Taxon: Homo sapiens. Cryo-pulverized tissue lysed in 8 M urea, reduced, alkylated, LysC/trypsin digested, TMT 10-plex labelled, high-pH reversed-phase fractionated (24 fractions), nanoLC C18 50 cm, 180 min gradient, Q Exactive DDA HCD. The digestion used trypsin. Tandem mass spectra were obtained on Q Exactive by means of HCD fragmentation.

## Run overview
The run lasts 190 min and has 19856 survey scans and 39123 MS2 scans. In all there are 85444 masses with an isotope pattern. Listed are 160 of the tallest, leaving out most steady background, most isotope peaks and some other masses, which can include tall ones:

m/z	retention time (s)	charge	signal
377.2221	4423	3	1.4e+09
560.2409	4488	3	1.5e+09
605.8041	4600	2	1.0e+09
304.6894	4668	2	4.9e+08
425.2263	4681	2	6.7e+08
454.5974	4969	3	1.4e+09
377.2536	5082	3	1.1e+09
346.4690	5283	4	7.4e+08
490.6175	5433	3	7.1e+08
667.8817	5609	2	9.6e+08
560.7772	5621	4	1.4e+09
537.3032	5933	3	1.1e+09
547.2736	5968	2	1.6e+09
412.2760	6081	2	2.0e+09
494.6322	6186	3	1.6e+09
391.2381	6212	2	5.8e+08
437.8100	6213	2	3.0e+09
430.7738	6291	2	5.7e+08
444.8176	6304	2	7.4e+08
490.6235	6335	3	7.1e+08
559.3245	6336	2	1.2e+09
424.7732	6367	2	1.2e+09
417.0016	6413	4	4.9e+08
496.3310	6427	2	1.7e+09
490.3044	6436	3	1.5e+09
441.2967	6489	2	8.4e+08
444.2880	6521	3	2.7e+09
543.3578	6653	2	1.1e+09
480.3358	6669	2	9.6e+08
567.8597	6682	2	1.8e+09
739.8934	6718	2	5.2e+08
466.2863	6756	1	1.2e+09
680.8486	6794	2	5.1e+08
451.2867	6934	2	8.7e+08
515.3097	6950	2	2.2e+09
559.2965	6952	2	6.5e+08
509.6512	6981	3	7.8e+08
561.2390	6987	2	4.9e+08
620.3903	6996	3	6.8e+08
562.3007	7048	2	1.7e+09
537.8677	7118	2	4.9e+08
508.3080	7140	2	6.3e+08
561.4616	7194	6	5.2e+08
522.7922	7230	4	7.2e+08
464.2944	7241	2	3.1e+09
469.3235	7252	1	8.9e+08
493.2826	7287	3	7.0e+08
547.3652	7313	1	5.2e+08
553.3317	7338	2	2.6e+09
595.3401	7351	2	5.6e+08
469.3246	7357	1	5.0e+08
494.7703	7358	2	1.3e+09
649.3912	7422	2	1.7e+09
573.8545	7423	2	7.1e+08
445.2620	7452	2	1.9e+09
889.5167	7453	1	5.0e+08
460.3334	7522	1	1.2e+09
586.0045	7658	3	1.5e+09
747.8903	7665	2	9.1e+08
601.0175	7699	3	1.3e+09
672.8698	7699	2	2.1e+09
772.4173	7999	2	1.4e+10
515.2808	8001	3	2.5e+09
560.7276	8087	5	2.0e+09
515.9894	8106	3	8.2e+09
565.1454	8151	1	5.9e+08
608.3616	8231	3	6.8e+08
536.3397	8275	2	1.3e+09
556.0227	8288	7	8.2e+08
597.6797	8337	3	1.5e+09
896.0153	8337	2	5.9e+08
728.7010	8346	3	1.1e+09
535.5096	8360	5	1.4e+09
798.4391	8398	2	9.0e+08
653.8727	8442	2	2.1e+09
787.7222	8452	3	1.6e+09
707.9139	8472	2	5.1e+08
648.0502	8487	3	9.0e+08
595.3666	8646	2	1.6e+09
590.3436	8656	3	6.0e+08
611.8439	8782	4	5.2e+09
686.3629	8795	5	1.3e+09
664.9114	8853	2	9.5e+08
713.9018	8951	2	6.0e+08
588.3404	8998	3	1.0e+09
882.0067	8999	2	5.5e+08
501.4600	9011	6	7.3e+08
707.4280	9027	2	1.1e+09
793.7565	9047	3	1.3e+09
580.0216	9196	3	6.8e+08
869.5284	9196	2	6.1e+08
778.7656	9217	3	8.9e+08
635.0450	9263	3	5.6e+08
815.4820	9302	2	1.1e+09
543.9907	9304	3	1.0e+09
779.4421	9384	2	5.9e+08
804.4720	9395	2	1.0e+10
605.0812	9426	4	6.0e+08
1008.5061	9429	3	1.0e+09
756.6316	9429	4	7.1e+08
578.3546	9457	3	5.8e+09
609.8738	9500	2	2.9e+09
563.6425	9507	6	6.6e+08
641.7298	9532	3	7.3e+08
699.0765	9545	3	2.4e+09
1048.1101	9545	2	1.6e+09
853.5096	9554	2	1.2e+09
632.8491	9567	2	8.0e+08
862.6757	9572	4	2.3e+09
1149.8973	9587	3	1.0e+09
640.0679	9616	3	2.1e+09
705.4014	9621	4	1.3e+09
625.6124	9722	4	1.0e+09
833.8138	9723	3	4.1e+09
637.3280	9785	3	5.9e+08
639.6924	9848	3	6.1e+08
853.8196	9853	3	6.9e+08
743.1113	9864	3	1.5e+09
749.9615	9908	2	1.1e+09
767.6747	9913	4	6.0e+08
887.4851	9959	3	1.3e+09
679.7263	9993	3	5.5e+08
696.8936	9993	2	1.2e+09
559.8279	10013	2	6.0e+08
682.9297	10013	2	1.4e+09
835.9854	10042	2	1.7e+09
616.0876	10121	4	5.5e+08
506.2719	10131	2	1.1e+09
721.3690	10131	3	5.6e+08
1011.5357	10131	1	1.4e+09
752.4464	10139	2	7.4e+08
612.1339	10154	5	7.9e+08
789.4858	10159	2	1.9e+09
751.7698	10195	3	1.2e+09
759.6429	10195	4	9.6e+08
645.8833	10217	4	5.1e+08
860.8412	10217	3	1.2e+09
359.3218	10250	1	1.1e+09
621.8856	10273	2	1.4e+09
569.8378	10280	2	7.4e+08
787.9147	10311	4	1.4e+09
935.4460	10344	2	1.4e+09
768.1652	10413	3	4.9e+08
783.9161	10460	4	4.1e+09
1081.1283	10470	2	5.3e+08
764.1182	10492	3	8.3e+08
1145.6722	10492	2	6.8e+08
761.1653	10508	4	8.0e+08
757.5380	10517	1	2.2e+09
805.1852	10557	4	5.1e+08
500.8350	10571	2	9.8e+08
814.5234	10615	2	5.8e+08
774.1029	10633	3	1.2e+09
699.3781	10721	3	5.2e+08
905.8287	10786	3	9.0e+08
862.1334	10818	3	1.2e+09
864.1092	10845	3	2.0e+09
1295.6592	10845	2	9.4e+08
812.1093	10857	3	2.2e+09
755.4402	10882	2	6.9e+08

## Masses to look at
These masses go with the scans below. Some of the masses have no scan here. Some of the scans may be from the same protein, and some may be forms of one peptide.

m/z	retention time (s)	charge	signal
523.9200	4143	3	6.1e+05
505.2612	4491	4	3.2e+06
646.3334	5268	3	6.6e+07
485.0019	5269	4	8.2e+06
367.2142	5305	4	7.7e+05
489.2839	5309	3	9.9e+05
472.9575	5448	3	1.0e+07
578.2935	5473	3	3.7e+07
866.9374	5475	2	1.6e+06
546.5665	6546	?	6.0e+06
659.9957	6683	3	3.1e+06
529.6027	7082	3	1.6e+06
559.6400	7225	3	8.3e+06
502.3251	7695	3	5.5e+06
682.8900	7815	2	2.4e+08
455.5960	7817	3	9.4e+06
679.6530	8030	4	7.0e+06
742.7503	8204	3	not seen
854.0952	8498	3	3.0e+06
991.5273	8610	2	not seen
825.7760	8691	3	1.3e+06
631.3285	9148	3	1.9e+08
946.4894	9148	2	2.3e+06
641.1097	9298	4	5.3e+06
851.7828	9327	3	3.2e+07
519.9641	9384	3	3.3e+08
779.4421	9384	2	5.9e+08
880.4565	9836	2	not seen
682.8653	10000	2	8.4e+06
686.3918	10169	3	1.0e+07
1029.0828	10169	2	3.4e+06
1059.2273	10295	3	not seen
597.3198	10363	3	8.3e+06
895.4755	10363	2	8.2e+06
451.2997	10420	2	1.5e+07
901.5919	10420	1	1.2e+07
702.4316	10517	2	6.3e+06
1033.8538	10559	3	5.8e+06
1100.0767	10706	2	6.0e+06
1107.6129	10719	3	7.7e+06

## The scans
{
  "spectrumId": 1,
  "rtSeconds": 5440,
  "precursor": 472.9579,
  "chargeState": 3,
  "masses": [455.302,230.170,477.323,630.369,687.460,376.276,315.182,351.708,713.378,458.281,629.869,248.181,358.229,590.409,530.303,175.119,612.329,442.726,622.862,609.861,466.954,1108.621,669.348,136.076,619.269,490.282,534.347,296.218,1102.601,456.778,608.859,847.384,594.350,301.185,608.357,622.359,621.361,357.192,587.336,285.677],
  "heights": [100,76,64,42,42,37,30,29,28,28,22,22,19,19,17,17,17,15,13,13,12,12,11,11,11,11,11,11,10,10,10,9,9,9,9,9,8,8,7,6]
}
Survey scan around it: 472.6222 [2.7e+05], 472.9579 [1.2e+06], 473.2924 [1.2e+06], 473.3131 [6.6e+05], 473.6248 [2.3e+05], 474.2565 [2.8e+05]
Assignment: [TMT6plex]-QDRTPLTK[TMT6plex] (confidence 99%)
Peak identities: 230.170 is tag ion; 315.182 is b3^2; 357.192 is b4-17^2; 358.229 is b1; 376.276 is y1; 466.954 is precursor-18^3; 477.323 is y2; 590.409 is y3; 612.329 is b3-17; 687.460 is y4; 713.378 is b4-17

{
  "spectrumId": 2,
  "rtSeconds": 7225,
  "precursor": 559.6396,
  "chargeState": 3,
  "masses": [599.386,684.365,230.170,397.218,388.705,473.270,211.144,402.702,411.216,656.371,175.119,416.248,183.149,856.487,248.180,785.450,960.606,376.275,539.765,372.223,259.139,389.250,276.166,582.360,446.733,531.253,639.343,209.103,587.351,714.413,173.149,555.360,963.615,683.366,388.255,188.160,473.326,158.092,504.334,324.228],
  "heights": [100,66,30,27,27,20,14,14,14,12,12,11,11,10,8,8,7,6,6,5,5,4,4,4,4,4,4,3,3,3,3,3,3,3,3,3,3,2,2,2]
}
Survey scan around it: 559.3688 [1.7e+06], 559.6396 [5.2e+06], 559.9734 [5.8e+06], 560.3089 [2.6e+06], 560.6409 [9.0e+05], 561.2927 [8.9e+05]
Assignment: [TMT6plex]-WGPNHAADPIITR (confidence 99%)
Peak identities: 158.092 is y1-17; 175.119 is y1; 183.149 is internal PI-28; 209.103 is internal HA; 211.144 is internal PI; 230.170 is tag ion; 259.139 is y2-17; 276.166 is y2; 324.228 is internal PII; 372.223 is y3-17; 388.255 is a1; 389.250 is y3; 402.702 is b5-17^2; 411.216 is b5^2; 416.248 is b1; 446.733 is b6^2; 473.270 is b2; 531.253 is b8-17^2; 539.765 is b8^2; 582.360 is y5-17; 599.386 is y5; 656.371 is a4; 684.365 is b4; 714.413 is y6; 785.450 is y7; 856.487 is y8

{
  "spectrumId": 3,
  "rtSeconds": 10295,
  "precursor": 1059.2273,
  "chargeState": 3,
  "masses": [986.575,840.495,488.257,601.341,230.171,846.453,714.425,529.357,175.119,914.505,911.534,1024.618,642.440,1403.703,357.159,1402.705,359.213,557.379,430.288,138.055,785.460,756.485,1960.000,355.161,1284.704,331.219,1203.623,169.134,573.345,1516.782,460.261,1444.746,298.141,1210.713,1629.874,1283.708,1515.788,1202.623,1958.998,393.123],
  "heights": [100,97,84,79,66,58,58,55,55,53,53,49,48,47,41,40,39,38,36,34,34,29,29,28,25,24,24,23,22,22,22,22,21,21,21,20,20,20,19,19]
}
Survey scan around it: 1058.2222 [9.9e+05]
Assignment: [TMT6plex]-SLVLNTEPAEC[Carbamidomethyl]PVC[Carbamidomethyl]YSVLAPGEAVVLR via the M+3 peak (confidence 90%)
Peak identities: 175.119 is y1; 230.171 is tag ion; 298.141 is internal EPA; 355.161 is internal APGE; 357.159 is internal C[Carbamidomethyl]PV; 430.288 is b2; 529.357 is b3; 557.379 is y5; 642.440 is b4; 756.485 is b5; 840.495 is y8; 911.534 is y9; 986.575 is b7; 1024.618 is y10; 1210.713 is y12; 1283.708 is b10; 1284.704 is b10 iso1; 1516.782 is y14-17

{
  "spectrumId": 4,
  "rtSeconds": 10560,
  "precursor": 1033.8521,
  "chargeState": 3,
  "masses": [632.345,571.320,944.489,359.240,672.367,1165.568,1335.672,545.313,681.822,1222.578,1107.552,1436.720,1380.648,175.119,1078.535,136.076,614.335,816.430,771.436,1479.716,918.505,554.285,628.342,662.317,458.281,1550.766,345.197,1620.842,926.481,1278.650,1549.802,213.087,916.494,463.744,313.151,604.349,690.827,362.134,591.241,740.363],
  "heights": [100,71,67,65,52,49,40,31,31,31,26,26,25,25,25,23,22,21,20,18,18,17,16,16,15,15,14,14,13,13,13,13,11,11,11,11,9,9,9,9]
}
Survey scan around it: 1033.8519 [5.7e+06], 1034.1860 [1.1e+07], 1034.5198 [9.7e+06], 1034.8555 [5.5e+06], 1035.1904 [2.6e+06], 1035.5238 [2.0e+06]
Assignment: [TMT6plex]-DLSSPSQYDTGVALTGLSC[Carbamidomethyl]FVTPDLAR (confidence 99%)
Peak identities: 136.076 is imm. Y; 175.119 is y1; 213.087 is internal PD; 313.151 is internal PSQ; 345.197 is b1; 359.240 is y3; 458.281 is b2; 545.313 is b3; 571.320 is y5; 591.241 is internal PSQYD; 604.349 is a4; 614.335 is b4-18; 632.345 is b4; 672.367 is y6; 771.436 is y7; 816.430 is b6; 916.494 is a7; 918.505 is y8; 926.481 is b7-18; 944.489 is b7; 1078.535 is y9; 1107.552 is b8; 1165.568 is y10; 1222.578 is b9; 1278.650 is y11; 1335.672 is y12; 1380.648 is b11; 1436.720 is y13; 1479.716 is b12; 1549.802 is y14; 1550.766 is b13; 1620.842 is y15

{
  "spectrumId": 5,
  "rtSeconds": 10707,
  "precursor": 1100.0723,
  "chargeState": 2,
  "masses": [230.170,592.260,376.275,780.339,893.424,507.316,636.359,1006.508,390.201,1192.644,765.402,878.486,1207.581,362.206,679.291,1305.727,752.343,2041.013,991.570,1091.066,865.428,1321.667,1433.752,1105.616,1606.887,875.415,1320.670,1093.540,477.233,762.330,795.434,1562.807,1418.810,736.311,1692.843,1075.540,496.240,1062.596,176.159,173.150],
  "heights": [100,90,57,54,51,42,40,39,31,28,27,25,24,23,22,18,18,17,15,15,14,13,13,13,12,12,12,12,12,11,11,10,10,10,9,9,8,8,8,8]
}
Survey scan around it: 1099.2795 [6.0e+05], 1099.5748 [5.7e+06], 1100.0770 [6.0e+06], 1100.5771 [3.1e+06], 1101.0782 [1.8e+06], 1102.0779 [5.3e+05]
Assignment: [TMT6plex]-C[Carbamidomethyl]SDSTLLSNLLEEMK[TMT6plex] via the M+1 peak (confidence 99%)
Peak identities: 230.170 is tag ion; 362.206 is a1; 376.275 is y1; 390.201 is b1; 477.233 is b2; 507.316 is y2; 592.260 is b3; 636.359 is y3; 679.291 is b4; 752.343 is a5; 762.330 is b5-18; 765.402 is y4; 780.339 is b5; 795.434 is y12-17^2; 865.428 is a6; 875.415 is b6-18; 878.486 is y5; 893.424 is b6; 991.570 is y6; 1006.508 is b7; 1091.066 is precursor-17^2; 1093.540 is b8; 1105.616 is y7; 1192.644 is y8; 1207.581 is b9; 1305.727 is y9; 1320.670 is b10; 1321.667 is b10 iso1; 1418.810 is y10; 1433.752 is b11; 1606.887 is y12

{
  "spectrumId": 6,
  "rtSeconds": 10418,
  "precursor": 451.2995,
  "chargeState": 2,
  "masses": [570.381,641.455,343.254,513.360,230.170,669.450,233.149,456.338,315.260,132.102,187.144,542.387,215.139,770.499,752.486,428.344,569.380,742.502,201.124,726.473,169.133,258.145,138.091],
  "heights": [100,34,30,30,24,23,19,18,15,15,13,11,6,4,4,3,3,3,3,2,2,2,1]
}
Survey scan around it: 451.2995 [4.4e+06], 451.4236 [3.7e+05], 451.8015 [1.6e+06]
Assignment: [TMT6plex]-LLGGVTI (confidence 99%)
Peak identities: 132.102 is y1; 201.124 is internal VT; 215.139 is y2-18; 230.170 is tag ion; 233.149 is y2; 258.145 is internal GVT; 315.260 is a1; 343.254 is b1; 428.344 is a2; 456.338 is b2; 513.360 is b3; 542.387 is a4; 570.381 is b4; 641.455 is a5; 669.450 is b5; 742.502 is a6; 752.486 is b6-18; 770.499 is b6

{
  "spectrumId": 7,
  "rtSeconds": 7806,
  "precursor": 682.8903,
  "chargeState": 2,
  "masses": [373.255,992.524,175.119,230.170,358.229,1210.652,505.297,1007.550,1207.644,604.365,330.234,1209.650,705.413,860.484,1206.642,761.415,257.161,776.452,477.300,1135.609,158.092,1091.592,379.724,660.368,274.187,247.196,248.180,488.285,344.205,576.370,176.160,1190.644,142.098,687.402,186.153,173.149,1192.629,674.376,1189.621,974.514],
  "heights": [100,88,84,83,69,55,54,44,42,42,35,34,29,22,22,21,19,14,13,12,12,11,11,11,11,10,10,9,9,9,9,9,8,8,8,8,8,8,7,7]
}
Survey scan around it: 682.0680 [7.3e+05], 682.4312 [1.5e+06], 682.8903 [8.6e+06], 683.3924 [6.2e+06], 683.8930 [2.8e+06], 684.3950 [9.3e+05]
Assignment: [TMT6plex]-QFVTATDVVR (confidence 99%)
Peak identities: 158.092 is y1-17; 175.119 is y1; 230.170 is tag ion; 257.161 is y2-17; 274.187 is y2; 330.234 is a1; 358.229 is b1; 373.255 is y3; 477.300 is a2; 488.285 is y4; 505.297 is b2; 576.370 is a3; 604.365 is b3; 660.368 is y6; 674.376 is precursor-17^2; 687.402 is b4-18; 705.413 is b4; 761.415 is y7; 776.452 is b5; 860.484 is y8; 974.514 is b7-18; 992.524 is b7; 1007.550 is y9; 1091.592 is b8

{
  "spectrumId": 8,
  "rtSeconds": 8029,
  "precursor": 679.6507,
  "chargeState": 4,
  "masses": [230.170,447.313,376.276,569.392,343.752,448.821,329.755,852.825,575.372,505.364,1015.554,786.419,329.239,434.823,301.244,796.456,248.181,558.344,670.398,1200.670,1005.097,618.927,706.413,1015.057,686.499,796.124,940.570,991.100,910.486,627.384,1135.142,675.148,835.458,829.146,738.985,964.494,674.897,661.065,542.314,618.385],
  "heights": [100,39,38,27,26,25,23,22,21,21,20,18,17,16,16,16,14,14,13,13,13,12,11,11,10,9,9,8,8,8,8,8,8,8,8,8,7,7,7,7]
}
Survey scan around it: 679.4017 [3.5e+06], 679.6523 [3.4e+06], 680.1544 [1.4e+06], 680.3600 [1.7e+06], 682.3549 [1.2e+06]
Assignment: [TMT6plex]-VK[TMT6plex]PLLQVTRQEEEMQAK[TMT6plex] via the M+1 peak (confidence 99%)
Peak identities: 230.170 is tag ion; 301.244 is a1; 329.239 is b1; 343.752 is b2^2; 376.276 is y1; 447.313 is y2; 448.821 is b4^2; 505.364 is b5^2; 558.344 is y3-17; 569.392 is b6^2; 575.372 is y3; 618.927 is b7^2; 627.384 is b12^3; 670.398 is b13^3; 674.897 is precursor-18^4; 675.148 is precursor-17^4; 686.499 is b2; 706.413 is y4; 738.985 is b9-17^2; 796.124 is y16^3; 796.456 is y16^3 iso1; 835.458 is y5; 940.570 is b12^2; 964.494 is y6; 1005.097 is b13^2; 1015.057 is y15^2; 1015.554 is y15^2 iso1

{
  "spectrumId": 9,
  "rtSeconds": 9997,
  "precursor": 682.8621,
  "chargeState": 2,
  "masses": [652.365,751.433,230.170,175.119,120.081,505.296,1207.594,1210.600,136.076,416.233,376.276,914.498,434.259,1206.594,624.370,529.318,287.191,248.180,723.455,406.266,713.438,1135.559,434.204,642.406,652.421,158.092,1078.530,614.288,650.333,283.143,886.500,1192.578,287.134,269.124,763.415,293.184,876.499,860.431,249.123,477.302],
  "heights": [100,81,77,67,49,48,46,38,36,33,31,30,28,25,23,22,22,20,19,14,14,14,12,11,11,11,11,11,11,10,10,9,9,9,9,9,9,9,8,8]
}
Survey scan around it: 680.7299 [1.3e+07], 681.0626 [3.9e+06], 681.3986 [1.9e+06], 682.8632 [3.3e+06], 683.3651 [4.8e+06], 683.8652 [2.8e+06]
Assignment: [TMT6plex]-GFAFVYFER (confidence 99%)
Peak identities: 120.081 is imm. F; 136.076 is imm. Y; 158.092 is y1-17; 175.119 is y1; 230.170 is tag ion; 287.134 is y2-17; 287.191 is b1; 406.266 is a2; 434.204 is y3-17; 434.259 is b2; 477.302 is a3; 505.296 is b3; 614.288 is y4; 624.370 is a4; 652.365 is b4; 751.433 is b5; 860.431 is y6; 886.500 is a6; 914.498 is b6; 1078.530 is y8
Probably mixed in: [TMT6plex]-ADLIAYLK[TMT6plex] [z=2] - 376.276 is y1; 416.233 is b2; 529.318 is b3; 642.406 is b4; 652.421 is y3; 713.438 is b5; 723.455 is y4; 876.499 is b6

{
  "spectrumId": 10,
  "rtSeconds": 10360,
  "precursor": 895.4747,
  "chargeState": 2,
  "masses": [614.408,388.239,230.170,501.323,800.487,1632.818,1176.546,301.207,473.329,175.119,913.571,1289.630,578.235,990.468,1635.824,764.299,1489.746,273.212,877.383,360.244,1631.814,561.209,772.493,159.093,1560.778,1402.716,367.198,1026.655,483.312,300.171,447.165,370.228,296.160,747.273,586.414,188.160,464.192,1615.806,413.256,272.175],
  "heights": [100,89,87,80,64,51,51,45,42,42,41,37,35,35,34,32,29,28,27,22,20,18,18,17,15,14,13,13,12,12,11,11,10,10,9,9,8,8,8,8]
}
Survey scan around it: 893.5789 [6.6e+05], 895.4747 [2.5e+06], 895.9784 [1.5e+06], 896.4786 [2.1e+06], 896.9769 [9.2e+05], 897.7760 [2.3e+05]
Assignment: [TMT6plex]-ASILWLIGENC[Carbamidomethyl]ER (confidence 99%)
Peak identities: 159.093 is imm. W; 175.119 is y1; 230.170 is tag ion; 272.175 is internal LW-28; 273.212 is a1; 300.171 is internal LW; 301.207 is b1; 360.244 is a2; 370.228 is b2-18; 388.239 is b2; 413.256 is internal ILW; 447.165 is y3-17; 464.192 is y3; 473.329 is a3; 483.312 is b3-18; 501.323 is b3; 561.209 is y4-17; 578.235 is y4; 586.414 is a4; 614.408 is b4; 747.273 is y6-17; 764.299 is y6; 772.493 is a5; 800.487 is b5; 877.383 is y7; 913.571 is b6; 990.468 is y8; 1026.655 is b7; 1176.546 is y9; 1289.630 is y10; 1402.716 is y11; 1489.746 is y12

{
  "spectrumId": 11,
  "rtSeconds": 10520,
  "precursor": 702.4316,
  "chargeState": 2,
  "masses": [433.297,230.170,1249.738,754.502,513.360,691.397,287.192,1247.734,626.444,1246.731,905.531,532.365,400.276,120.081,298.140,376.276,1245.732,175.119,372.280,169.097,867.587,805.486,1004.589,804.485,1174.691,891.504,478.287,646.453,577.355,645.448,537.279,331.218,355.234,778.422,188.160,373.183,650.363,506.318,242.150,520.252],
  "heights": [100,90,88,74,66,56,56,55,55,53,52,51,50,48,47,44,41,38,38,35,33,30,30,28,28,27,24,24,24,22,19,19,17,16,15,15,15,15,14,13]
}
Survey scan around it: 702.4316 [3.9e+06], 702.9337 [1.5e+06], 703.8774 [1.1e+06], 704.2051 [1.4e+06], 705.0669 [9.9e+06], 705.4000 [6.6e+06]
Assignment: [TMT6plex]-GILLQLFGGTR (confidence 99%)
Peak identities: 120.081 is imm. F; 175.119 is y1; 230.170 is tag ion; 287.192 is b1; 355.234 is internal LLQ; 372.280 is a2; 373.183 is y4-17; 400.276 is b2; 513.360 is b3; 520.252 is y5-17; 537.279 is y5; 626.444 is b4; 650.363 is y6; 754.502 is b5; 778.422 is y7; 867.587 is b6; 891.504 is y8; 1004.589 is y9

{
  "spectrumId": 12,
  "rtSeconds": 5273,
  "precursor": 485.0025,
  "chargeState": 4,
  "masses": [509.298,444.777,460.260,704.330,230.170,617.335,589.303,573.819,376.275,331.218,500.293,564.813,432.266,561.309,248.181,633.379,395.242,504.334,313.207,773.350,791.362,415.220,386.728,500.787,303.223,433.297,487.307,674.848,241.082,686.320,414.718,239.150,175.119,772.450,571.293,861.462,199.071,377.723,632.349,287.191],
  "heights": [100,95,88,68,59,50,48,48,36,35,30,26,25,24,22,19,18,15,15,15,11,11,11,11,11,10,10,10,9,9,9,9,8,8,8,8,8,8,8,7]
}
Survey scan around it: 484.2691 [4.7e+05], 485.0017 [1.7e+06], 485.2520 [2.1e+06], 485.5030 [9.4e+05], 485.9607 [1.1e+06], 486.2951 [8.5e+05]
Assignment: [TMT6plex]-TEEDSEEVREQK[TMT6plex] (confidence 99%)
Peak identities: 230.170 is tag ion; 303.223 is a1; 331.218 is b1; 376.275 is y1; 386.728 is y4-17^2; 395.242 is y4^2; 432.266 is a2; 444.777 is y5^2; 460.260 is b2; 487.307 is y2-17; 500.293 is y6-18^2; 500.787 is y6-17^2; 504.334 is y2; 509.298 is y6^2; 561.309 is a3; 564.813 is y7-18^2; 571.293 is b3-18; 573.819 is y7^2; 589.303 is b3; 617.335 is y8^2; 633.379 is y3; 674.848 is y9^2; 686.320 is b4-18; 704.330 is b4; 772.450 is y4-17; 773.350 is b5-18; 791.362 is b5

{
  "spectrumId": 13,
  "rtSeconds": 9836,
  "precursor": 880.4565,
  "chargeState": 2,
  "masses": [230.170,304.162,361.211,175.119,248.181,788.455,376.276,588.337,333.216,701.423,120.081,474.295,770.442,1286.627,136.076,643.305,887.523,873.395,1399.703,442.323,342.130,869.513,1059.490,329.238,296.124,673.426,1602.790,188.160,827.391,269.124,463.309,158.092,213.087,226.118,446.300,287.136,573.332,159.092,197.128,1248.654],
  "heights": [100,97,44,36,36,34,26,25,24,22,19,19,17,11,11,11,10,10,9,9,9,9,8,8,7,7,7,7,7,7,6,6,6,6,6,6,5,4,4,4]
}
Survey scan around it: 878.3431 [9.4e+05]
Assignment: [TMT6plex]-MINLSVPDT[Formyl]IDER (confidence 85%); or anything else (confidence 15%)
Peak identities: 158.092 is y1-17; 175.119 is y1; 197.128 is internal VP; 213.087 is internal PD; 230.170 is tag ion; 287.136 is y2-17; 304.162 is y2; 333.216 is a1; 342.130 is internal PDT[Formyl]; 361.211 is b1; 446.300 is a2; 474.295 is b2; 588.337 is b3; 643.305 is y5-18; 673.426 is a4; 701.423 is b4; 770.442 is b5-18; 788.455 is b5; 869.513 is b6-18; 873.395 is y7; 887.523 is b6; 1059.490 is y9; 1286.627 is y11; 1399.703 is y12

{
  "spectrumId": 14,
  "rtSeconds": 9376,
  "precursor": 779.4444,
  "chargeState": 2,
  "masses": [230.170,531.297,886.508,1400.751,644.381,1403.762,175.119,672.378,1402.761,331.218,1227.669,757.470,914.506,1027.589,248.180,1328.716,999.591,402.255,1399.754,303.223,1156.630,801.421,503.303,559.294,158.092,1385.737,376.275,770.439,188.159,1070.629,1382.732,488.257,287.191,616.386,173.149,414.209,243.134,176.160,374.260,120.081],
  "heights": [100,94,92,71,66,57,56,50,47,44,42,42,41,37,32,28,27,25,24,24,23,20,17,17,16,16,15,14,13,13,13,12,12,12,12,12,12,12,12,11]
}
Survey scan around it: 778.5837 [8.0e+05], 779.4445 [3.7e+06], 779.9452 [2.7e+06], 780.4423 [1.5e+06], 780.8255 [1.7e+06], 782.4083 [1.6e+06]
Assignment: [TMT6plex]-TAEILELAGNAAR (confidence 99%)
Peak identities: 158.092 is y1-17; 175.119 is y1; 230.170 is tag ion; 243.134 is internal EI; 303.223 is a1; 331.218 is b1; 374.260 is a2; 402.255 is b2; 414.209 is y4-17; 488.257 is y5; 503.303 is a3; 531.297 is b3; 559.294 is y6; 616.386 is a4; 644.381 is b4; 672.378 is y7; 757.470 is b5; 770.439 is precursor-18^2; 801.421 is y8; 886.508 is b6; 914.506 is y9; 999.591 is b7; 1027.589 is y10; 1070.629 is b8; 1156.630 is y11; 1227.669 is y12

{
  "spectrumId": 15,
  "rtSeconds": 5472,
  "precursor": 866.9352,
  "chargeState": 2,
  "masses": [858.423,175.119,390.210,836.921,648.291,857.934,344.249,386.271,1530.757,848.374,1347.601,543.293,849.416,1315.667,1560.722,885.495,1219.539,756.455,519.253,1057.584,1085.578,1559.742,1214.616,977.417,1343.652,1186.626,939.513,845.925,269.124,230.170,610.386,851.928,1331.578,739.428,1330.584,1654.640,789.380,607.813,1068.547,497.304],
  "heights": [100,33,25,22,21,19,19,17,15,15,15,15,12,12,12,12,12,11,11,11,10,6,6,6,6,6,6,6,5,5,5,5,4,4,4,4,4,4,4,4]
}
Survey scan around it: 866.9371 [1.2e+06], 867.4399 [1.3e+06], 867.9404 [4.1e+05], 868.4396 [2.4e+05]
Assignment: [TMT6plex]-RQLEEAEEESQR (confidence 99%)
Peak identities: 175.119 is y1; 230.170 is tag ion; 386.271 is b1; 390.210 is y3; 497.304 is b2-17; 519.253 is y4; 543.293 is b7^2; 607.813 is b8^2; 610.386 is b3-17; 648.291 is y5; 739.428 is b4-17; 756.455 is b4; 848.374 is y7; 857.934 is precursor-18^2; 858.423 is precursor-17^2; 885.495 is b5; 939.513 is b6-17; 977.417 is y8; 1057.584 is a7; 1068.547 is b7-17; 1085.578 is b7; 1186.626 is a8; 1214.616 is b8; 1219.539 is y10; 1315.667 is a9; 1330.584 is y11-17; 1331.578 is y11-17 iso1; 1343.652 is b9; 1347.601 is y11

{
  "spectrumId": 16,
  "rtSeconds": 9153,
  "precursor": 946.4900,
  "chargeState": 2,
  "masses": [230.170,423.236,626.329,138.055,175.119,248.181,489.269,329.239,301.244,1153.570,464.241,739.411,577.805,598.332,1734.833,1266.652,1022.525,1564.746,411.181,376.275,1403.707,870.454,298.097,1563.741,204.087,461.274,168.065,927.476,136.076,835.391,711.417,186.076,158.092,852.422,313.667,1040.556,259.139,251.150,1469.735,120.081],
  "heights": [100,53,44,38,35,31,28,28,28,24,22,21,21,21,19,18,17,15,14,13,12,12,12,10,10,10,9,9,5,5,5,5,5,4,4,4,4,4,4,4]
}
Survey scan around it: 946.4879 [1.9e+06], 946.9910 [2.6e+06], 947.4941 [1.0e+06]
Assignment: [TMT6plex]-VC[Carbamidomethyl]HLMGINVTDFTR (confidence 99%)
Peak identities: 120.081 is imm. F; 158.092 is y1-17; 175.119 is y1; 230.170 is tag ion; 251.150 is internal HL; 259.139 is y2-17; 298.097 is internal C[Carbamidomethyl]H; 301.244 is a1; 329.239 is b1; 411.181 is internal C[Carbamidomethyl]HL; 423.236 is y3; 461.274 is a2; 489.269 is b2; 577.805 is b8^2; 598.332 is a3; 626.329 is b3; 711.417 is a4; 739.411 is b4; 835.391 is y7-17; 852.422 is y7; 870.454 is b5; 927.476 is b6; 1022.525 is y9; 1040.556 is b7; 1153.570 is y10; 1266.652 is y11; 1403.707 is y12; 1469.735 is b11; 1563.741 is y13; 1564.746 is y13 iso1

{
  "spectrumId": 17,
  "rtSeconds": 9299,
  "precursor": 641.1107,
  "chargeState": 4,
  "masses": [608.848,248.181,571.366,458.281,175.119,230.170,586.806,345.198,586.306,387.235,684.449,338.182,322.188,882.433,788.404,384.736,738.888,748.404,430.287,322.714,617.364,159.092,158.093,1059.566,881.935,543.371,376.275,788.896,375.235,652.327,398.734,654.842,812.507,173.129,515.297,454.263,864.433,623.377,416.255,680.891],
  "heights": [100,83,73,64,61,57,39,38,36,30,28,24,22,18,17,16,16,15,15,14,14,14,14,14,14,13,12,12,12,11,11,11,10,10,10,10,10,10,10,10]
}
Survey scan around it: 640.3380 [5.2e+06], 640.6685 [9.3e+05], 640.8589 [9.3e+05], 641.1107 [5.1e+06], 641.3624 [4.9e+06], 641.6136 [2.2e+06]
Assignment: [TMT6plex]-DLILQC[Carbamidomethyl]LDDK[TMT6plex]DESIRLR via the M+1 peak (confidence 99%)
Peak identities: 158.093 is y1-17; 175.119 is y1; 230.170 is tag ion; 322.714 is y5^2; 345.198 is b1; 387.235 is y6^2; 430.287 is a2; 454.263 is y9^3; 458.281 is b2; 543.371 is a3; 571.366 is b3; 623.377 is y8^2; 680.891 is y9^2; 684.449 is b4; 812.507 is b5

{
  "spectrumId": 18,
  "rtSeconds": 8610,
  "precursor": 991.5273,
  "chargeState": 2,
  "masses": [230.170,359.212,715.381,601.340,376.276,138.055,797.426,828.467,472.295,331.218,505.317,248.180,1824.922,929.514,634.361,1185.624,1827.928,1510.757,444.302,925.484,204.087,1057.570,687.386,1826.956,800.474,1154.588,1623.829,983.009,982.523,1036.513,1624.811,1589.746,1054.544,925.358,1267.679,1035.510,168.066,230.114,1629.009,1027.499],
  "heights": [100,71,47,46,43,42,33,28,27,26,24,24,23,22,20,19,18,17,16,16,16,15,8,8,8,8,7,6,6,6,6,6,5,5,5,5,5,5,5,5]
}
Assignment: [TMT6plex]-EIENLTQQYEEK[TMT6plex] (confidence 99%)
Peak identities: 230.114 is internal TQ; 230.170 is tag ion; 331.218 is a1; 359.212 is b1; 376.276 is y1; 444.302 is a2; 472.295 is b2; 505.317 is y2; 601.340 is b3; 634.361 is y3; 687.386 is a4; 715.381 is b4; 797.426 is y4; 800.474 is a5; 828.467 is b5; 925.484 is y5; 929.514 is b6; 982.523 is precursor-18^2; 983.009 is precursor-17^2; 1036.513 is y6-17; 1057.570 is b7; 1154.588 is y7; 1185.624 is b8; 1267.679 is y8; 1510.757 is y10; 1589.746 is b11-17; 1623.829 is y11

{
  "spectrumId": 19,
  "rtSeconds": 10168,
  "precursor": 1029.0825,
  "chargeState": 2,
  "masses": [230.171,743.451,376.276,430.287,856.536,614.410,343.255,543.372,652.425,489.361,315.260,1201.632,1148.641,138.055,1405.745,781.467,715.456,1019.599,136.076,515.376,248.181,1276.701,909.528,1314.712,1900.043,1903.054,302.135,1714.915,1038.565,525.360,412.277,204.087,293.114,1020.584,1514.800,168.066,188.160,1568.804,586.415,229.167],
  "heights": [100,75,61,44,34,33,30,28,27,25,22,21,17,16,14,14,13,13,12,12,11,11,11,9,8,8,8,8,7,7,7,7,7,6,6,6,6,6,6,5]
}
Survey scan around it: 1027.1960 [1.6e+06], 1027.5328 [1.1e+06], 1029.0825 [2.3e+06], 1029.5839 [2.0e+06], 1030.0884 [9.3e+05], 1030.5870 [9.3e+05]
Assignment: [TMT6plex]-LSLAEIYEQEYIK[TMT6plex] (confidence 99%)
Peak identities: 136.076 is imm. Y; 230.171 is tag ion; 293.114 is internal YE; 315.260 is a1; 343.255 is b1; 376.276 is y1; 412.277 is b2-18; 430.287 is b2; 489.361 is y2; 515.376 is a3; 525.360 is b3-18; 543.372 is b3; 586.415 is a4; 614.410 is b4; 652.425 is y3; 715.456 is a5; 743.451 is b5; 781.467 is y4; 856.536 is b6; 909.528 is y5; 1019.599 is b7; 1038.565 is y6; 1148.641 is b8; 1201.632 is y7; 1276.701 is b9; 1314.712 is y8; 1405.745 is b10; 1514.800 is y10; 1568.804 is b11; 1714.915 is y12

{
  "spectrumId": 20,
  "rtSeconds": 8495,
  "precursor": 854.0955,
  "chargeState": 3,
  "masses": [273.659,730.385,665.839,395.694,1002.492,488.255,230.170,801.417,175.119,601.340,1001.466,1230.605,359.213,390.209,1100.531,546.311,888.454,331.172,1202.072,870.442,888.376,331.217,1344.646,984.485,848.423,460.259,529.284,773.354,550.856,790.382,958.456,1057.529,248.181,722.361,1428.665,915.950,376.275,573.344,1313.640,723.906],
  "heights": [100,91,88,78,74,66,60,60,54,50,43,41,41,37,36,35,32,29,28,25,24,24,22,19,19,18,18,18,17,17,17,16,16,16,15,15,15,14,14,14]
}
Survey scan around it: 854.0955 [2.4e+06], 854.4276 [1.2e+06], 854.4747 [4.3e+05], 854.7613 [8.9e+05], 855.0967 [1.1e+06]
Assignment: [TMT6plex]-EEIEASNIDNVVLDEDRSGAR (confidence 99%)
Peak identities: 175.119 is y1; 230.170 is tag ion; 273.659 is y5^2; 331.172 is y6^2; 331.217 is a1; 359.213 is b1; 390.209 is y4; 395.694 is y7^2; 460.259 is a2; 488.255 is b2; 529.284 is y5-17; 546.311 is y5; 573.344 is a3; 601.340 is b3; 665.839 is y12^2; 730.385 is b4; 773.354 is y7-17; 790.382 is y7; 801.417 is b5; 848.423 is precursor-17^3; 870.442 is b6-18; 888.376 is y8-17; 888.454 is b6; 915.950 is y17^2; 984.485 is b7-18; 1001.466 is y9-17; 1002.492 is b7; 1100.531 is y10-17; 1230.605 is b9; 1313.640 is y12-17; 1344.646 is b10; 1428.665 is y13-17

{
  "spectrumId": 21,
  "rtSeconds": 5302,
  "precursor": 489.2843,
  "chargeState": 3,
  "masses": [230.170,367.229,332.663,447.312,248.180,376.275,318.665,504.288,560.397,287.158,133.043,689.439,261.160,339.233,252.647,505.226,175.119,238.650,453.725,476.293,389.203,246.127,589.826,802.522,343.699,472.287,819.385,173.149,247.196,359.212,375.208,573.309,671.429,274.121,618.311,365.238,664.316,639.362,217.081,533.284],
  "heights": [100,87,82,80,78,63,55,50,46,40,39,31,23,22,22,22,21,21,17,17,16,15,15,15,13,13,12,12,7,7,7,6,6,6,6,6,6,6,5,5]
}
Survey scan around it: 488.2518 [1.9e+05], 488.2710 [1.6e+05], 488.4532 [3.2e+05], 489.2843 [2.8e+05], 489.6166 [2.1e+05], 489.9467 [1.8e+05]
Assignment: [TMT6plex]-HHC[Carbamidomethyl]LELAK[TMT6plex] (confidence 99%)
Peak identities: 133.043 is imm. C(cam); 230.170 is tag ion; 246.127 is internal C[Carbamidomethyl]L-28; 252.647 is b2^2; 274.121 is internal C[Carbamidomethyl]L; 332.663 is b3^2; 339.233 is a1; 367.229 is b1; 376.275 is y1; 389.203 is b4^2; 447.312 is y2; 453.725 is b5^2; 476.293 is a2; 504.288 is b2; 560.397 is y3; 664.316 is b3; 671.429 is y4-18; 689.439 is y4; 802.522 is y5

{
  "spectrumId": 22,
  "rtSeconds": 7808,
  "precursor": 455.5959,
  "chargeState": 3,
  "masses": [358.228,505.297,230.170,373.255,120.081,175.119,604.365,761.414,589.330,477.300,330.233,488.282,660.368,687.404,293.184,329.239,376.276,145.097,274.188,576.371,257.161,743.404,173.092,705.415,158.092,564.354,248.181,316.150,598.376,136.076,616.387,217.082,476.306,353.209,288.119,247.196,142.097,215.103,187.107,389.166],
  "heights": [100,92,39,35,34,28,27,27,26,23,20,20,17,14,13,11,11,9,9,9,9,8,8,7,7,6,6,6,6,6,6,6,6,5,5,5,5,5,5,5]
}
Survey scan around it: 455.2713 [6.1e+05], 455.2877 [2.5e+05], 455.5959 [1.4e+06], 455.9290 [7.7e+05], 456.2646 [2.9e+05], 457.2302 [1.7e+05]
Same neutral mass as scan 7, in a different charge state and at about the same time. The peaks in common include scan 7's b3, b4, y1, y2, y3, y4, y6 and y7.
Assignment: [TMT6plex]-QFVTATDVVR (confidence 99%)
Peak identities: 120.081 is imm. F; 145.097 is internal TA-28; 158.092 is y1-17; 173.092 is internal TA; 175.119 is y1; 187.107 is internal DV-28; 215.103 is internal DV; 217.082 is internal TD; 230.170 is tag ion; 257.161 is y2-17; 274.188 is y2; 288.119 is internal ATD; 316.150 is internal TDV; 330.233 is a1; 358.228 is b1; 373.255 is y3; 389.166 is internal TATD; 477.300 is a2; 488.282 is y4; 505.297 is b2; 576.371 is a3; 589.330 is y5; 604.365 is b3; 660.368 is y6; 687.404 is b4-18; 705.415 is b4; 743.404 is y7-18; 761.414 is y7

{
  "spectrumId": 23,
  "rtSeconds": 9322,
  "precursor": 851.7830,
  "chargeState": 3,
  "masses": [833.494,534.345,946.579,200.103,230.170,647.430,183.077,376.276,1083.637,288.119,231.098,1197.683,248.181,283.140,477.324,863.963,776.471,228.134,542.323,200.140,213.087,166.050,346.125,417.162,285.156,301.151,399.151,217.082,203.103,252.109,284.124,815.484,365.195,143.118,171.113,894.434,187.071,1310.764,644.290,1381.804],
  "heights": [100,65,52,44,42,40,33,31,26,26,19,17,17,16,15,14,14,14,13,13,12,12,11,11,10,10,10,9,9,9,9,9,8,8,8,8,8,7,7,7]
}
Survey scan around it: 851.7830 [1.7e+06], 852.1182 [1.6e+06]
Assignment: AQTEGINISEEALNHLGEIGTK[TMT6plex] (confidence 99%)
Peak identities: 143.118 is internal GI-28; 171.113 is internal GI; 183.077 is b2-17; 187.071 is internal EG; 200.103 is b2; 200.140 is internal IN-28; 203.103 is internal TE-28; 213.087 is internal TE-18; 217.082 is internal SE; 228.134 is internal IN; 230.170 is tag ion; 231.098 is internal TE; 252.109 is internal NH; 283.140 is b3-18; 284.124 is b3-17; 285.156 is internal GIN; 288.119 is internal TEG; 301.151 is b3; 346.125 is internal SEE; 365.195 is internal LNH; 376.276 is y1; 417.162 is internal SEEA; 477.324 is y2; 534.345 is y3; 542.323 is y8^2; 647.430 is y4; 776.471 is y5; 815.484 is y6-18; 833.494 is y6; 863.963 is y14^2; 946.579 is y7; 1083.637 is y8; 1197.683 is y9; 1310.764 is y10; 1381.804 is y11

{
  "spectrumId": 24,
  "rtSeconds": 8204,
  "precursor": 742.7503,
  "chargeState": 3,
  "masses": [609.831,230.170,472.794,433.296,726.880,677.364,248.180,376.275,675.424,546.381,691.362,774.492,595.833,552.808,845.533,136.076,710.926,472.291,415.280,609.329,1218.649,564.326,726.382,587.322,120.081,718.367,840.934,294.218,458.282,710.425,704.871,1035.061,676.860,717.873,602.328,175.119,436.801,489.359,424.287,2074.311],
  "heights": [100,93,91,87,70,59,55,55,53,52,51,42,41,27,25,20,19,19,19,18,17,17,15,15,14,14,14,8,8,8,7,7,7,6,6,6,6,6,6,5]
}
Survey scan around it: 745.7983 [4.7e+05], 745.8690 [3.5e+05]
Assignment: [TMT6plex]-K[TMT6plex]IEN[Deamidated]C[Carbamidomethyl]NYAVELGK[TMT6plex] (confidence 50%); or [TMT6plex]-K[TMT6plex]LEN[Deamidated]C[Carbamidomethyl]NYAVELGK[TMT6plex] (confidence 50%)
Peak identities under the best match: 136.076 is imm. Y; 230.170 is tag ion; 294.218 is b1^2; 376.275 is y1; 415.280 is b3^2; 433.296 is y2; 472.794 is b4^2; 546.381 is y3; 552.808 is b5^2; 609.831 is b6^2; 675.424 is y4; 691.362 is b7^2; 717.873 is b8-18^2; 718.367 is b8-17^2; 726.880 is b8^2; 774.492 is y5; 840.934 is b10^2; 845.533 is y6; 1218.649 is b6

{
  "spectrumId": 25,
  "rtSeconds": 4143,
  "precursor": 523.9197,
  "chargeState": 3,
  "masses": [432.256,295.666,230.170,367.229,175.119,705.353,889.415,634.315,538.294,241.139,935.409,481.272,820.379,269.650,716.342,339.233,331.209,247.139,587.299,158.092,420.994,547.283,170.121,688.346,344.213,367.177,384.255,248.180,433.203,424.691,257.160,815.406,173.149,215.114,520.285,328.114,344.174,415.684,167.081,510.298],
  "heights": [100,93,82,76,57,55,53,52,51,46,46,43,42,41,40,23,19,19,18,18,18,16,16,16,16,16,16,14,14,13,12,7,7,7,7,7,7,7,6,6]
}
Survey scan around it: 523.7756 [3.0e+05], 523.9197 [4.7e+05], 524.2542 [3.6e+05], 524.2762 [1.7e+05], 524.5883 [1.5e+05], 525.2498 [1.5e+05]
Assignment: [TMT6plex]-HNGPN[Deamidated]DASDGTVR (confidence 98%)
Peak identities: 158.092 is y1-17; 175.119 is y1; 230.170 is tag ion; 241.139 is b2^2; 257.160 is y2-17; 269.650 is b3^2; 328.114 is internal PN[Deamidated]D; 339.233 is a1; 344.174 is y7-18^2; 367.177 is b5-17^2; 367.229 is b1; 424.691 is b6-17^2; 432.256 is y4; 433.203 is b6^2; 481.272 is b2; 510.298 is a3; 520.285 is b3-18; 538.294 is b3; 547.283 is y5; 634.315 is y6; 705.353 is y7; 820.379 is y8; 935.409 is y9

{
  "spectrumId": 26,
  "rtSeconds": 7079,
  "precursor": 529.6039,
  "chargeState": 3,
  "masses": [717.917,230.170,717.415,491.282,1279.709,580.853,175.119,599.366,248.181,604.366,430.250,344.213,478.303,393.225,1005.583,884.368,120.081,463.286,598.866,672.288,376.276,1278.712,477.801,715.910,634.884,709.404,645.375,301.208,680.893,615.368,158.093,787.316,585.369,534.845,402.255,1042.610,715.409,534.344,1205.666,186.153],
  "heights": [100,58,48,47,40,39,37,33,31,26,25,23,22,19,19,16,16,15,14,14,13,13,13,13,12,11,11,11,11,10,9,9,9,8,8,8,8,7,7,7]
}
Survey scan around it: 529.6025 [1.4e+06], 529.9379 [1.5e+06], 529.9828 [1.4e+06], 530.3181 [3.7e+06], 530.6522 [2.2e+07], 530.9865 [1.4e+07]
Assignment: [TMT6plex]-NFLVPDC[Carbamidomethyl]EHAR (confidence 99%)
Peak identities: 120.081 is imm. F; 158.093 is y1-17; 175.119 is y1; 230.170 is tag ion; 344.213 is b1; 463.286 is a2; 491.282 is b2; 604.366 is b3; 672.288 is y5; 787.316 is y6; 884.368 is y7

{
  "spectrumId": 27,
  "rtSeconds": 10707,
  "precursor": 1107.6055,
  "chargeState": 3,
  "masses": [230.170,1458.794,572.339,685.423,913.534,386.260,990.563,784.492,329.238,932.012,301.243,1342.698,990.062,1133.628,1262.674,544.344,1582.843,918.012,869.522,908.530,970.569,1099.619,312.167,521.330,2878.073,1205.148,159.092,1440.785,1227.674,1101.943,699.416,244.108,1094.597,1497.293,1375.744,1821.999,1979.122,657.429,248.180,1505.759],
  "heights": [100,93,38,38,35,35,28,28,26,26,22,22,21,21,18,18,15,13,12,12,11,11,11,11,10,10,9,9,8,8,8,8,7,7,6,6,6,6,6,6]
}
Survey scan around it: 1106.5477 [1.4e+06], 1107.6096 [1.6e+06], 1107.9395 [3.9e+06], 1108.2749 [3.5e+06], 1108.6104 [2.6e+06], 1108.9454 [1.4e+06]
Assignment: [TMT6plex]-VGWLVEWQDYK[TMT6plex]PVEYTAVSVLAGPR (confidence 99%)
Peak identities: 159.092 is imm. W; 230.170 is tag ion; 244.108 is internal GW; 301.243 is a1; 312.167 is y3-17; 329.238 is b1; 386.260 is b2; 521.330 is internal YK[TMT6plex]; 544.344 is a3; 572.339 is b3; 657.429 is a4; 685.423 is b4; 699.416 is y7; 784.492 is b5; 869.522 is y9; 908.530 is y15^2; 913.534 is b6; 932.012 is b11^2; 970.569 is y10; 990.062 is y16^2; 990.563 is y16^2 iso1; 1094.597 is b14^2; 1099.619 is b7; 1133.628 is y11; 1227.674 is b8; 1262.674 is y12; 1342.698 is b9; 1440.785 is y14-18; 1458.794 is y14; 1505.759 is b10; 1979.122 is y16

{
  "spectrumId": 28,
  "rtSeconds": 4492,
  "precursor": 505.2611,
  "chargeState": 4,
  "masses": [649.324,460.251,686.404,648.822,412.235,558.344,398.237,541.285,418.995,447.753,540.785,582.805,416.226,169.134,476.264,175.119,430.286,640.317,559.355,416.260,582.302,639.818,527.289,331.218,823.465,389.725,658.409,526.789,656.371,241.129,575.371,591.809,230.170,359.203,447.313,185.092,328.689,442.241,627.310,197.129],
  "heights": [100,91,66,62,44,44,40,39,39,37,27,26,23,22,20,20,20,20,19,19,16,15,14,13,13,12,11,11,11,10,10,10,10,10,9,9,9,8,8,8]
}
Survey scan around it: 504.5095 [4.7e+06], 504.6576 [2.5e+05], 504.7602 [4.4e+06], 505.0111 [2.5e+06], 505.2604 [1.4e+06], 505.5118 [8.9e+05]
Assignment: [TMT6plex]-TVQQHAGETDPVTTM[Oxidation]R via the M+2 peak (confidence 80%); or [TMT6plex]-TVQQHAGETDP[Oxidation]VTTMR via the M+2 peak (confidence 10%)
Peak identities under the best match: 169.134 is internal PV-28; 175.119 is y1; 197.129 is internal PV; 230.170 is tag ion; 331.218 is b1; 359.203 is y3-64; 412.235 is b5^2; 430.286 is b2; 447.753 is b6^2; 460.251 is y4-64; 476.264 is b7^2; 540.785 is b8^2; 541.285 is b8^2 iso1; 558.344 is b3; 582.302 is b9-18^2; 582.805 is b9-18^2 iso1; 639.818 is b10-18^2; 640.317 is b10-18^2 iso1; 648.822 is b10^2; 649.324 is b10^2 iso1; 656.371 is y6-64; 658.409 is a4; 686.404 is b4; 823.465 is b5

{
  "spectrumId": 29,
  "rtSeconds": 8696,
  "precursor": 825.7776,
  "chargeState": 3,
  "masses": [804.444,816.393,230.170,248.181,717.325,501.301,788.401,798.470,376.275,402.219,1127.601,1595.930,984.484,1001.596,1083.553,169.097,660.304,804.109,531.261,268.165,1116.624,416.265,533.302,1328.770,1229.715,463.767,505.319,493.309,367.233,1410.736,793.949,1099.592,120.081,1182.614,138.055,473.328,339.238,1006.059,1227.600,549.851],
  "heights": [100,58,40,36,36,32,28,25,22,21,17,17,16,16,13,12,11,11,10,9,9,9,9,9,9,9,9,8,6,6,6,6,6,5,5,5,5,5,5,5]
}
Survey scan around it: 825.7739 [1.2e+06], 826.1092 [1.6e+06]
Assignment: [TMT6plex]-GDEEGVPAVVIDM[Oxidation]SGLREK[TMT6plex] (confidence 99%)
Peak identities: 230.170 is tag ion; 268.165 is internal VPA; 367.233 is internal VPAV; 376.275 is y1; 402.219 is b2; 416.265 is y5^2; 501.301 is y7-64^2; 505.319 is y2; 531.261 is b3; 533.302 is y7^2; 660.304 is b4; 717.325 is b5; 788.401 is a6; 804.444 is precursor-64^3; 816.393 is b6; 984.484 is b8; 1001.596 is y7-64; 1083.553 is b9; 1116.624 is y8-64; 1182.614 is b10; 1328.770 is y10-64; 1410.736 is b12; 1595.930 is y13-64

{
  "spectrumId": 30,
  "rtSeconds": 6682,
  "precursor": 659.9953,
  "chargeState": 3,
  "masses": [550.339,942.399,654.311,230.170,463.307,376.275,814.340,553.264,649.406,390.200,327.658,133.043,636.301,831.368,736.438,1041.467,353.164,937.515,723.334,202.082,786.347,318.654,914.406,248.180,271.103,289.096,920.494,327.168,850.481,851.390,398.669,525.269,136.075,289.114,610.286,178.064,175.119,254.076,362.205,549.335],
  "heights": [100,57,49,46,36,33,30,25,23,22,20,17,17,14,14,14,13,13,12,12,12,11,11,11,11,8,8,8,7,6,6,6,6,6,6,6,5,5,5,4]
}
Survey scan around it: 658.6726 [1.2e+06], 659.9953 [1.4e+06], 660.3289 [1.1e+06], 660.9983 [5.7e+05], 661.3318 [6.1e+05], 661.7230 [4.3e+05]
Assignment: [TMT6plex]-C[Carbamidomethyl]YTC[Carbamidomethyl]QVSNSVSSK[TMT6plex] (confidence 99%)
Peak identities: 133.043 is imm. C(cam); 136.075 is imm. Y; 202.082 is internal SN; 230.170 is tag ion; 271.103 is internal SNS-18; 289.096 is internal C[Carbamidomethyl]Q; 289.114 is internal SNS; 362.205 is a1; 376.275 is y1; 390.200 is b1; 463.307 is y2; 525.269 is a2; 550.339 is y3; 553.264 is b2; 636.301 is b3-18; 649.406 is y4; 654.311 is b3; 736.438 is y5; 786.347 is a4; 814.340 is b4; 850.481 is y6; 914.406 is a5; 920.494 is y7-17; 937.515 is y7; 942.399 is b5; 1041.467 is b6

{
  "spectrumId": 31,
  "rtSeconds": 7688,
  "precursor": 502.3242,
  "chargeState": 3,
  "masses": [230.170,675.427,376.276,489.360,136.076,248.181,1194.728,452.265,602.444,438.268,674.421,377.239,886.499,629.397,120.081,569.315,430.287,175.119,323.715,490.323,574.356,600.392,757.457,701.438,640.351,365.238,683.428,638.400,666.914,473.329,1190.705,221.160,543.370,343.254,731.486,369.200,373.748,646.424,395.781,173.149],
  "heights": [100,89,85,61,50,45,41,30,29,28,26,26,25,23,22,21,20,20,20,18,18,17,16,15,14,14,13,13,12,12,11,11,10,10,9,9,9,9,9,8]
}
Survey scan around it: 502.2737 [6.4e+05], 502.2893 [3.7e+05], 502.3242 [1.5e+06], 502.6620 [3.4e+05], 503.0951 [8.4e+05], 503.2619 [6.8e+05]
Assignment: [TMT6plex]-FIRQEIIK[TMT6plex] (confidence 99%)
Peak identities: 120.081 is imm. F; 230.170 is tag ion; 323.715 is b3^2; 376.276 is y1; 377.239 is b1; 452.265 is b5^2; 489.360 is y2; 490.323 is b2; 602.444 is y3; 629.397 is b3-17; 646.424 is b3; 731.486 is y4; 757.457 is b4-17; 886.499 is b5-17

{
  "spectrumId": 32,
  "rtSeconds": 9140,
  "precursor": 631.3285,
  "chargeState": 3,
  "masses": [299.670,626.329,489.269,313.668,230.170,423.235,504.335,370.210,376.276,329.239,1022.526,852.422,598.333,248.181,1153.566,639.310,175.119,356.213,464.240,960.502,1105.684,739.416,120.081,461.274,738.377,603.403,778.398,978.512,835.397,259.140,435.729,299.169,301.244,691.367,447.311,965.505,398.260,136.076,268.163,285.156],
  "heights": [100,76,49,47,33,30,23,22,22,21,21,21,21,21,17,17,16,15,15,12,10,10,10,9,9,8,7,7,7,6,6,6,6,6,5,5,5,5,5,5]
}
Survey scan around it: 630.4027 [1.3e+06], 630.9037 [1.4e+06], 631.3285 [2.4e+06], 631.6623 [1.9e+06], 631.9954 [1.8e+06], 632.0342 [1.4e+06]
Same neutral mass as scan 16, at another charge and at about the same time. Recurring here: scan 16's b2, b3, b4, y1, y3, y7, y9 and y10.
Assignment: [TMT6plex]-VC[Carbamidomethyl]HLMGINVTDFTR (confidence 99%)
Peak identities: 120.081 is imm. F; 175.119 is y1; 230.170 is tag ion; 259.140 is y2-17; 285.156 is internal GIN; 301.244 is a1; 313.668 is b3^2; 329.239 is b1; 370.210 is b4^2; 423.235 is y3; 435.729 is b5^2; 461.274 is a2; 464.240 is b6^2; 489.269 is b2; 598.333 is a3; 626.329 is b3; 639.310 is y5; 738.377 is y6; 739.416 is b4; 835.397 is y7-17; 852.422 is y7; 965.505 is y8; 1022.526 is y9; 1153.566 is y10

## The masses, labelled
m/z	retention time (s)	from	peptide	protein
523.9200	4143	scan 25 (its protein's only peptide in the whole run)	[TMT6plex]-HNGPN[Deamidated]DASDGTVR	HNRNPH3 (rests on one peptide)
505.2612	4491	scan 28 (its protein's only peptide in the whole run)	[TMT6plex]-TVQQHAGETDPVTTM[Oxidation]R via the M+2 peak (site uncertain)	HAGH (rests on one peptide)
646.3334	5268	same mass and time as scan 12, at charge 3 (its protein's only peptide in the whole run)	[TMT6plex]-TEEDSEEVREQK[TMT6plex]	CDC37 (rests on one peptide)
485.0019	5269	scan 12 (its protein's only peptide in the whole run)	[TMT6plex]-TEEDSEEVREQK[TMT6plex]	CDC37 (rests on one peptide)
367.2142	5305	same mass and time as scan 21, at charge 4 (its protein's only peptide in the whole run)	[TMT6plex]-HHC[Carbamidomethyl]LELAK[TMT6plex]	NUP107 (rests on one peptide)
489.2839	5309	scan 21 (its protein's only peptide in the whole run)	[TMT6plex]-HHC[Carbamidomethyl]LELAK[TMT6plex]	NUP107 (rests on one peptide)
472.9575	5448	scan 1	[TMT6plex]-QDRTPLTK[TMT6plex]	AP3B1
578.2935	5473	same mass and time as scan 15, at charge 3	[TMT6plex]-RQLEEAEEESQR	MYH11
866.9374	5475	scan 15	[TMT6plex]-RQLEEAEEESQR	MYH11
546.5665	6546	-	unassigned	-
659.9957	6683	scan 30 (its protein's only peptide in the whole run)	[TMT6plex]-C[Carbamidomethyl]YTC[Carbamidomethyl]QVSNSVSSK[TMT6plex]	CD48 (rests on one peptide)
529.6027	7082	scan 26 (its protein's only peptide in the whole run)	[TMT6plex]-NFLVPDC[Carbamidomethyl]EHAR	IL17RA (rests on one peptide)
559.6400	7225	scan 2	[TMT6plex]-WGPNHAADPIITR	NUDT9
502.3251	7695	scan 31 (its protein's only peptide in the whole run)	[TMT6plex]-FIRQEIIK[TMT6plex]	COL16A1 (rests on one peptide)
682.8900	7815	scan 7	[TMT6plex]-QFVTATDVVR	LCP1
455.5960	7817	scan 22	[TMT6plex]-QFVTATDVVR	LCP1
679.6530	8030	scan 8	[TMT6plex]-VK[TMT6plex]PLLQVTRQEEEMQAK[TMT6plex] via the M+1 peak	MYH11
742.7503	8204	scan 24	[TMT6plex]-K[TMT6plex]IEN[Deamidated]C[Carbamidomethyl]NYAVELGK[TMT6plex] (I or L uncertain)	LCP1 (or a close relative)
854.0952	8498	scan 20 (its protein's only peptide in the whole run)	[TMT6plex]-EEIEASNIDNVVLDEDRSGAR	SUPT5H (rests on one peptide)
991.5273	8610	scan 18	[TMT6plex]-EIENLTQQYEEK[TMT6plex]	MYH11
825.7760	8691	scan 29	[TMT6plex]-GDEEGVPAVVIDM[Oxidation]SGLREK[TMT6plex]	LCP1
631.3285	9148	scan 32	[TMT6plex]-VC[Carbamidomethyl]HLMGINVTDFTR	MYH11
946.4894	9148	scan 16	[TMT6plex]-VC[Carbamidomethyl]HLMGINVTDFTR	MYH11
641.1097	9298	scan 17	[TMT6plex]-DLILQC[Carbamidomethyl]LDDK[TMT6plex]DESIRLR via the M+1 peak	AP3D1
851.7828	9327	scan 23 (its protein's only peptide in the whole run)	AQTEGINISEEALNHLGEIGTK[TMT6plex]	RUVBL1 (rests on one peptide)
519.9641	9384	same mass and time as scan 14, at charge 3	[TMT6plex]-TAEILELAGNAAR	H2AX (or a close relative)
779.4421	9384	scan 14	[TMT6plex]-TAEILELAGNAAR	H2AX (or a close relative)
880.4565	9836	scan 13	[TMT6plex]-MINLSVPDT[Formyl]IDER	LCP1 (or a close relative)
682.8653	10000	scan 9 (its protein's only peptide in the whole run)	[TMT6plex]-GFAFVYFER	TRA2A (rests on one peptide)
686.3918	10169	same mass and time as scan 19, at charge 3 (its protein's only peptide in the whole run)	[TMT6plex]-LSLAEIYEQEYIK[TMT6plex]	MPHOSPH10 (rests on one peptide)
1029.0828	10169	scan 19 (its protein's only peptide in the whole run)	[TMT6plex]-LSLAEIYEQEYIK[TMT6plex]	MPHOSPH10 (rests on one peptide)
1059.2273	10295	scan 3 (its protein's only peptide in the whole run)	[TMT6plex]-SLVLNTEPAEC[Carbamidomethyl]PVC[Carbamidomethyl]YSVLAPGEAVVLR via the M+3 peak	RBCK1 (rests on one peptide)
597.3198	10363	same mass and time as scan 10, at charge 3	[TMT6plex]-ASILWLIGENC[Carbamidomethyl]ER	AP3B1
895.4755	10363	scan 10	[TMT6plex]-ASILWLIGENC[Carbamidomethyl]ER	AP3B1
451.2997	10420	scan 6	[TMT6plex]-LLGGVTI	H2AX (or a close relative)
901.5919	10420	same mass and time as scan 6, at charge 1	[TMT6plex]-LLGGVTI	H2AX (or a close relative)
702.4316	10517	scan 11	[TMT6plex]-GILLQLFGGTR	MCM4
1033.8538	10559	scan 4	[TMT6plex]-DLSSPSQYDTGVALTGLSC[Carbamidomethyl]FVTPDLAR	AP3D1
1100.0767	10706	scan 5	[TMT6plex]-C[Carbamidomethyl]SDSTLLSNLLEEMK[TMT6plex] via the M+1 peak	AP3D1
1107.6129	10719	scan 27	[TMT6plex]-VGWLVEWQDYK[TMT6plex]PVEYTAVSVLAGPR	NUDT9

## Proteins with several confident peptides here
- Scans 1 and 10: 2 peptides of AP-3 complex subunit beta-1 (AP3B1, O00203). These scans cover residues 497-509 and 807-814 of its 1094 residues.
- Scans 2 and 27: 2 peptides of ADP-ribose pyrophosphatase, mitochondrial (NUDT9, Q9BW91). These scans cover residues 85-109 and 165-177 of its 350 residues.
- Scans 4, 5 and 17: 3 peptides of AP-3 complex subunit delta-1 (AP3D1, O14617). These scans cover residues 119-145, 343-359 and 1133-1147 of its 1153 residues.
- Scans 6 and 14: 2 peptides of Histone H2AX (H2AX, P16104). These scans cover residues 60-72 and 97-103 of its 143 residues. Each could also come from a close relative.
- Scans 7, 13, 22, 24 and 29: 4 peptides of Plastin-2 (LCP1, P13796). These scans cover residues 166-178, 310-328, 348-357 and 456-468 of its 627 residues. 2 of the peptides could also come from a close relative.
- Scans 8, 15, 16, 18 and 32: 4 peptides of Myosin-11 (MYH11, P35749). These scans cover residues 381-394, 841-857, 1400-1411 and 1884-1895 of its 1972 residues.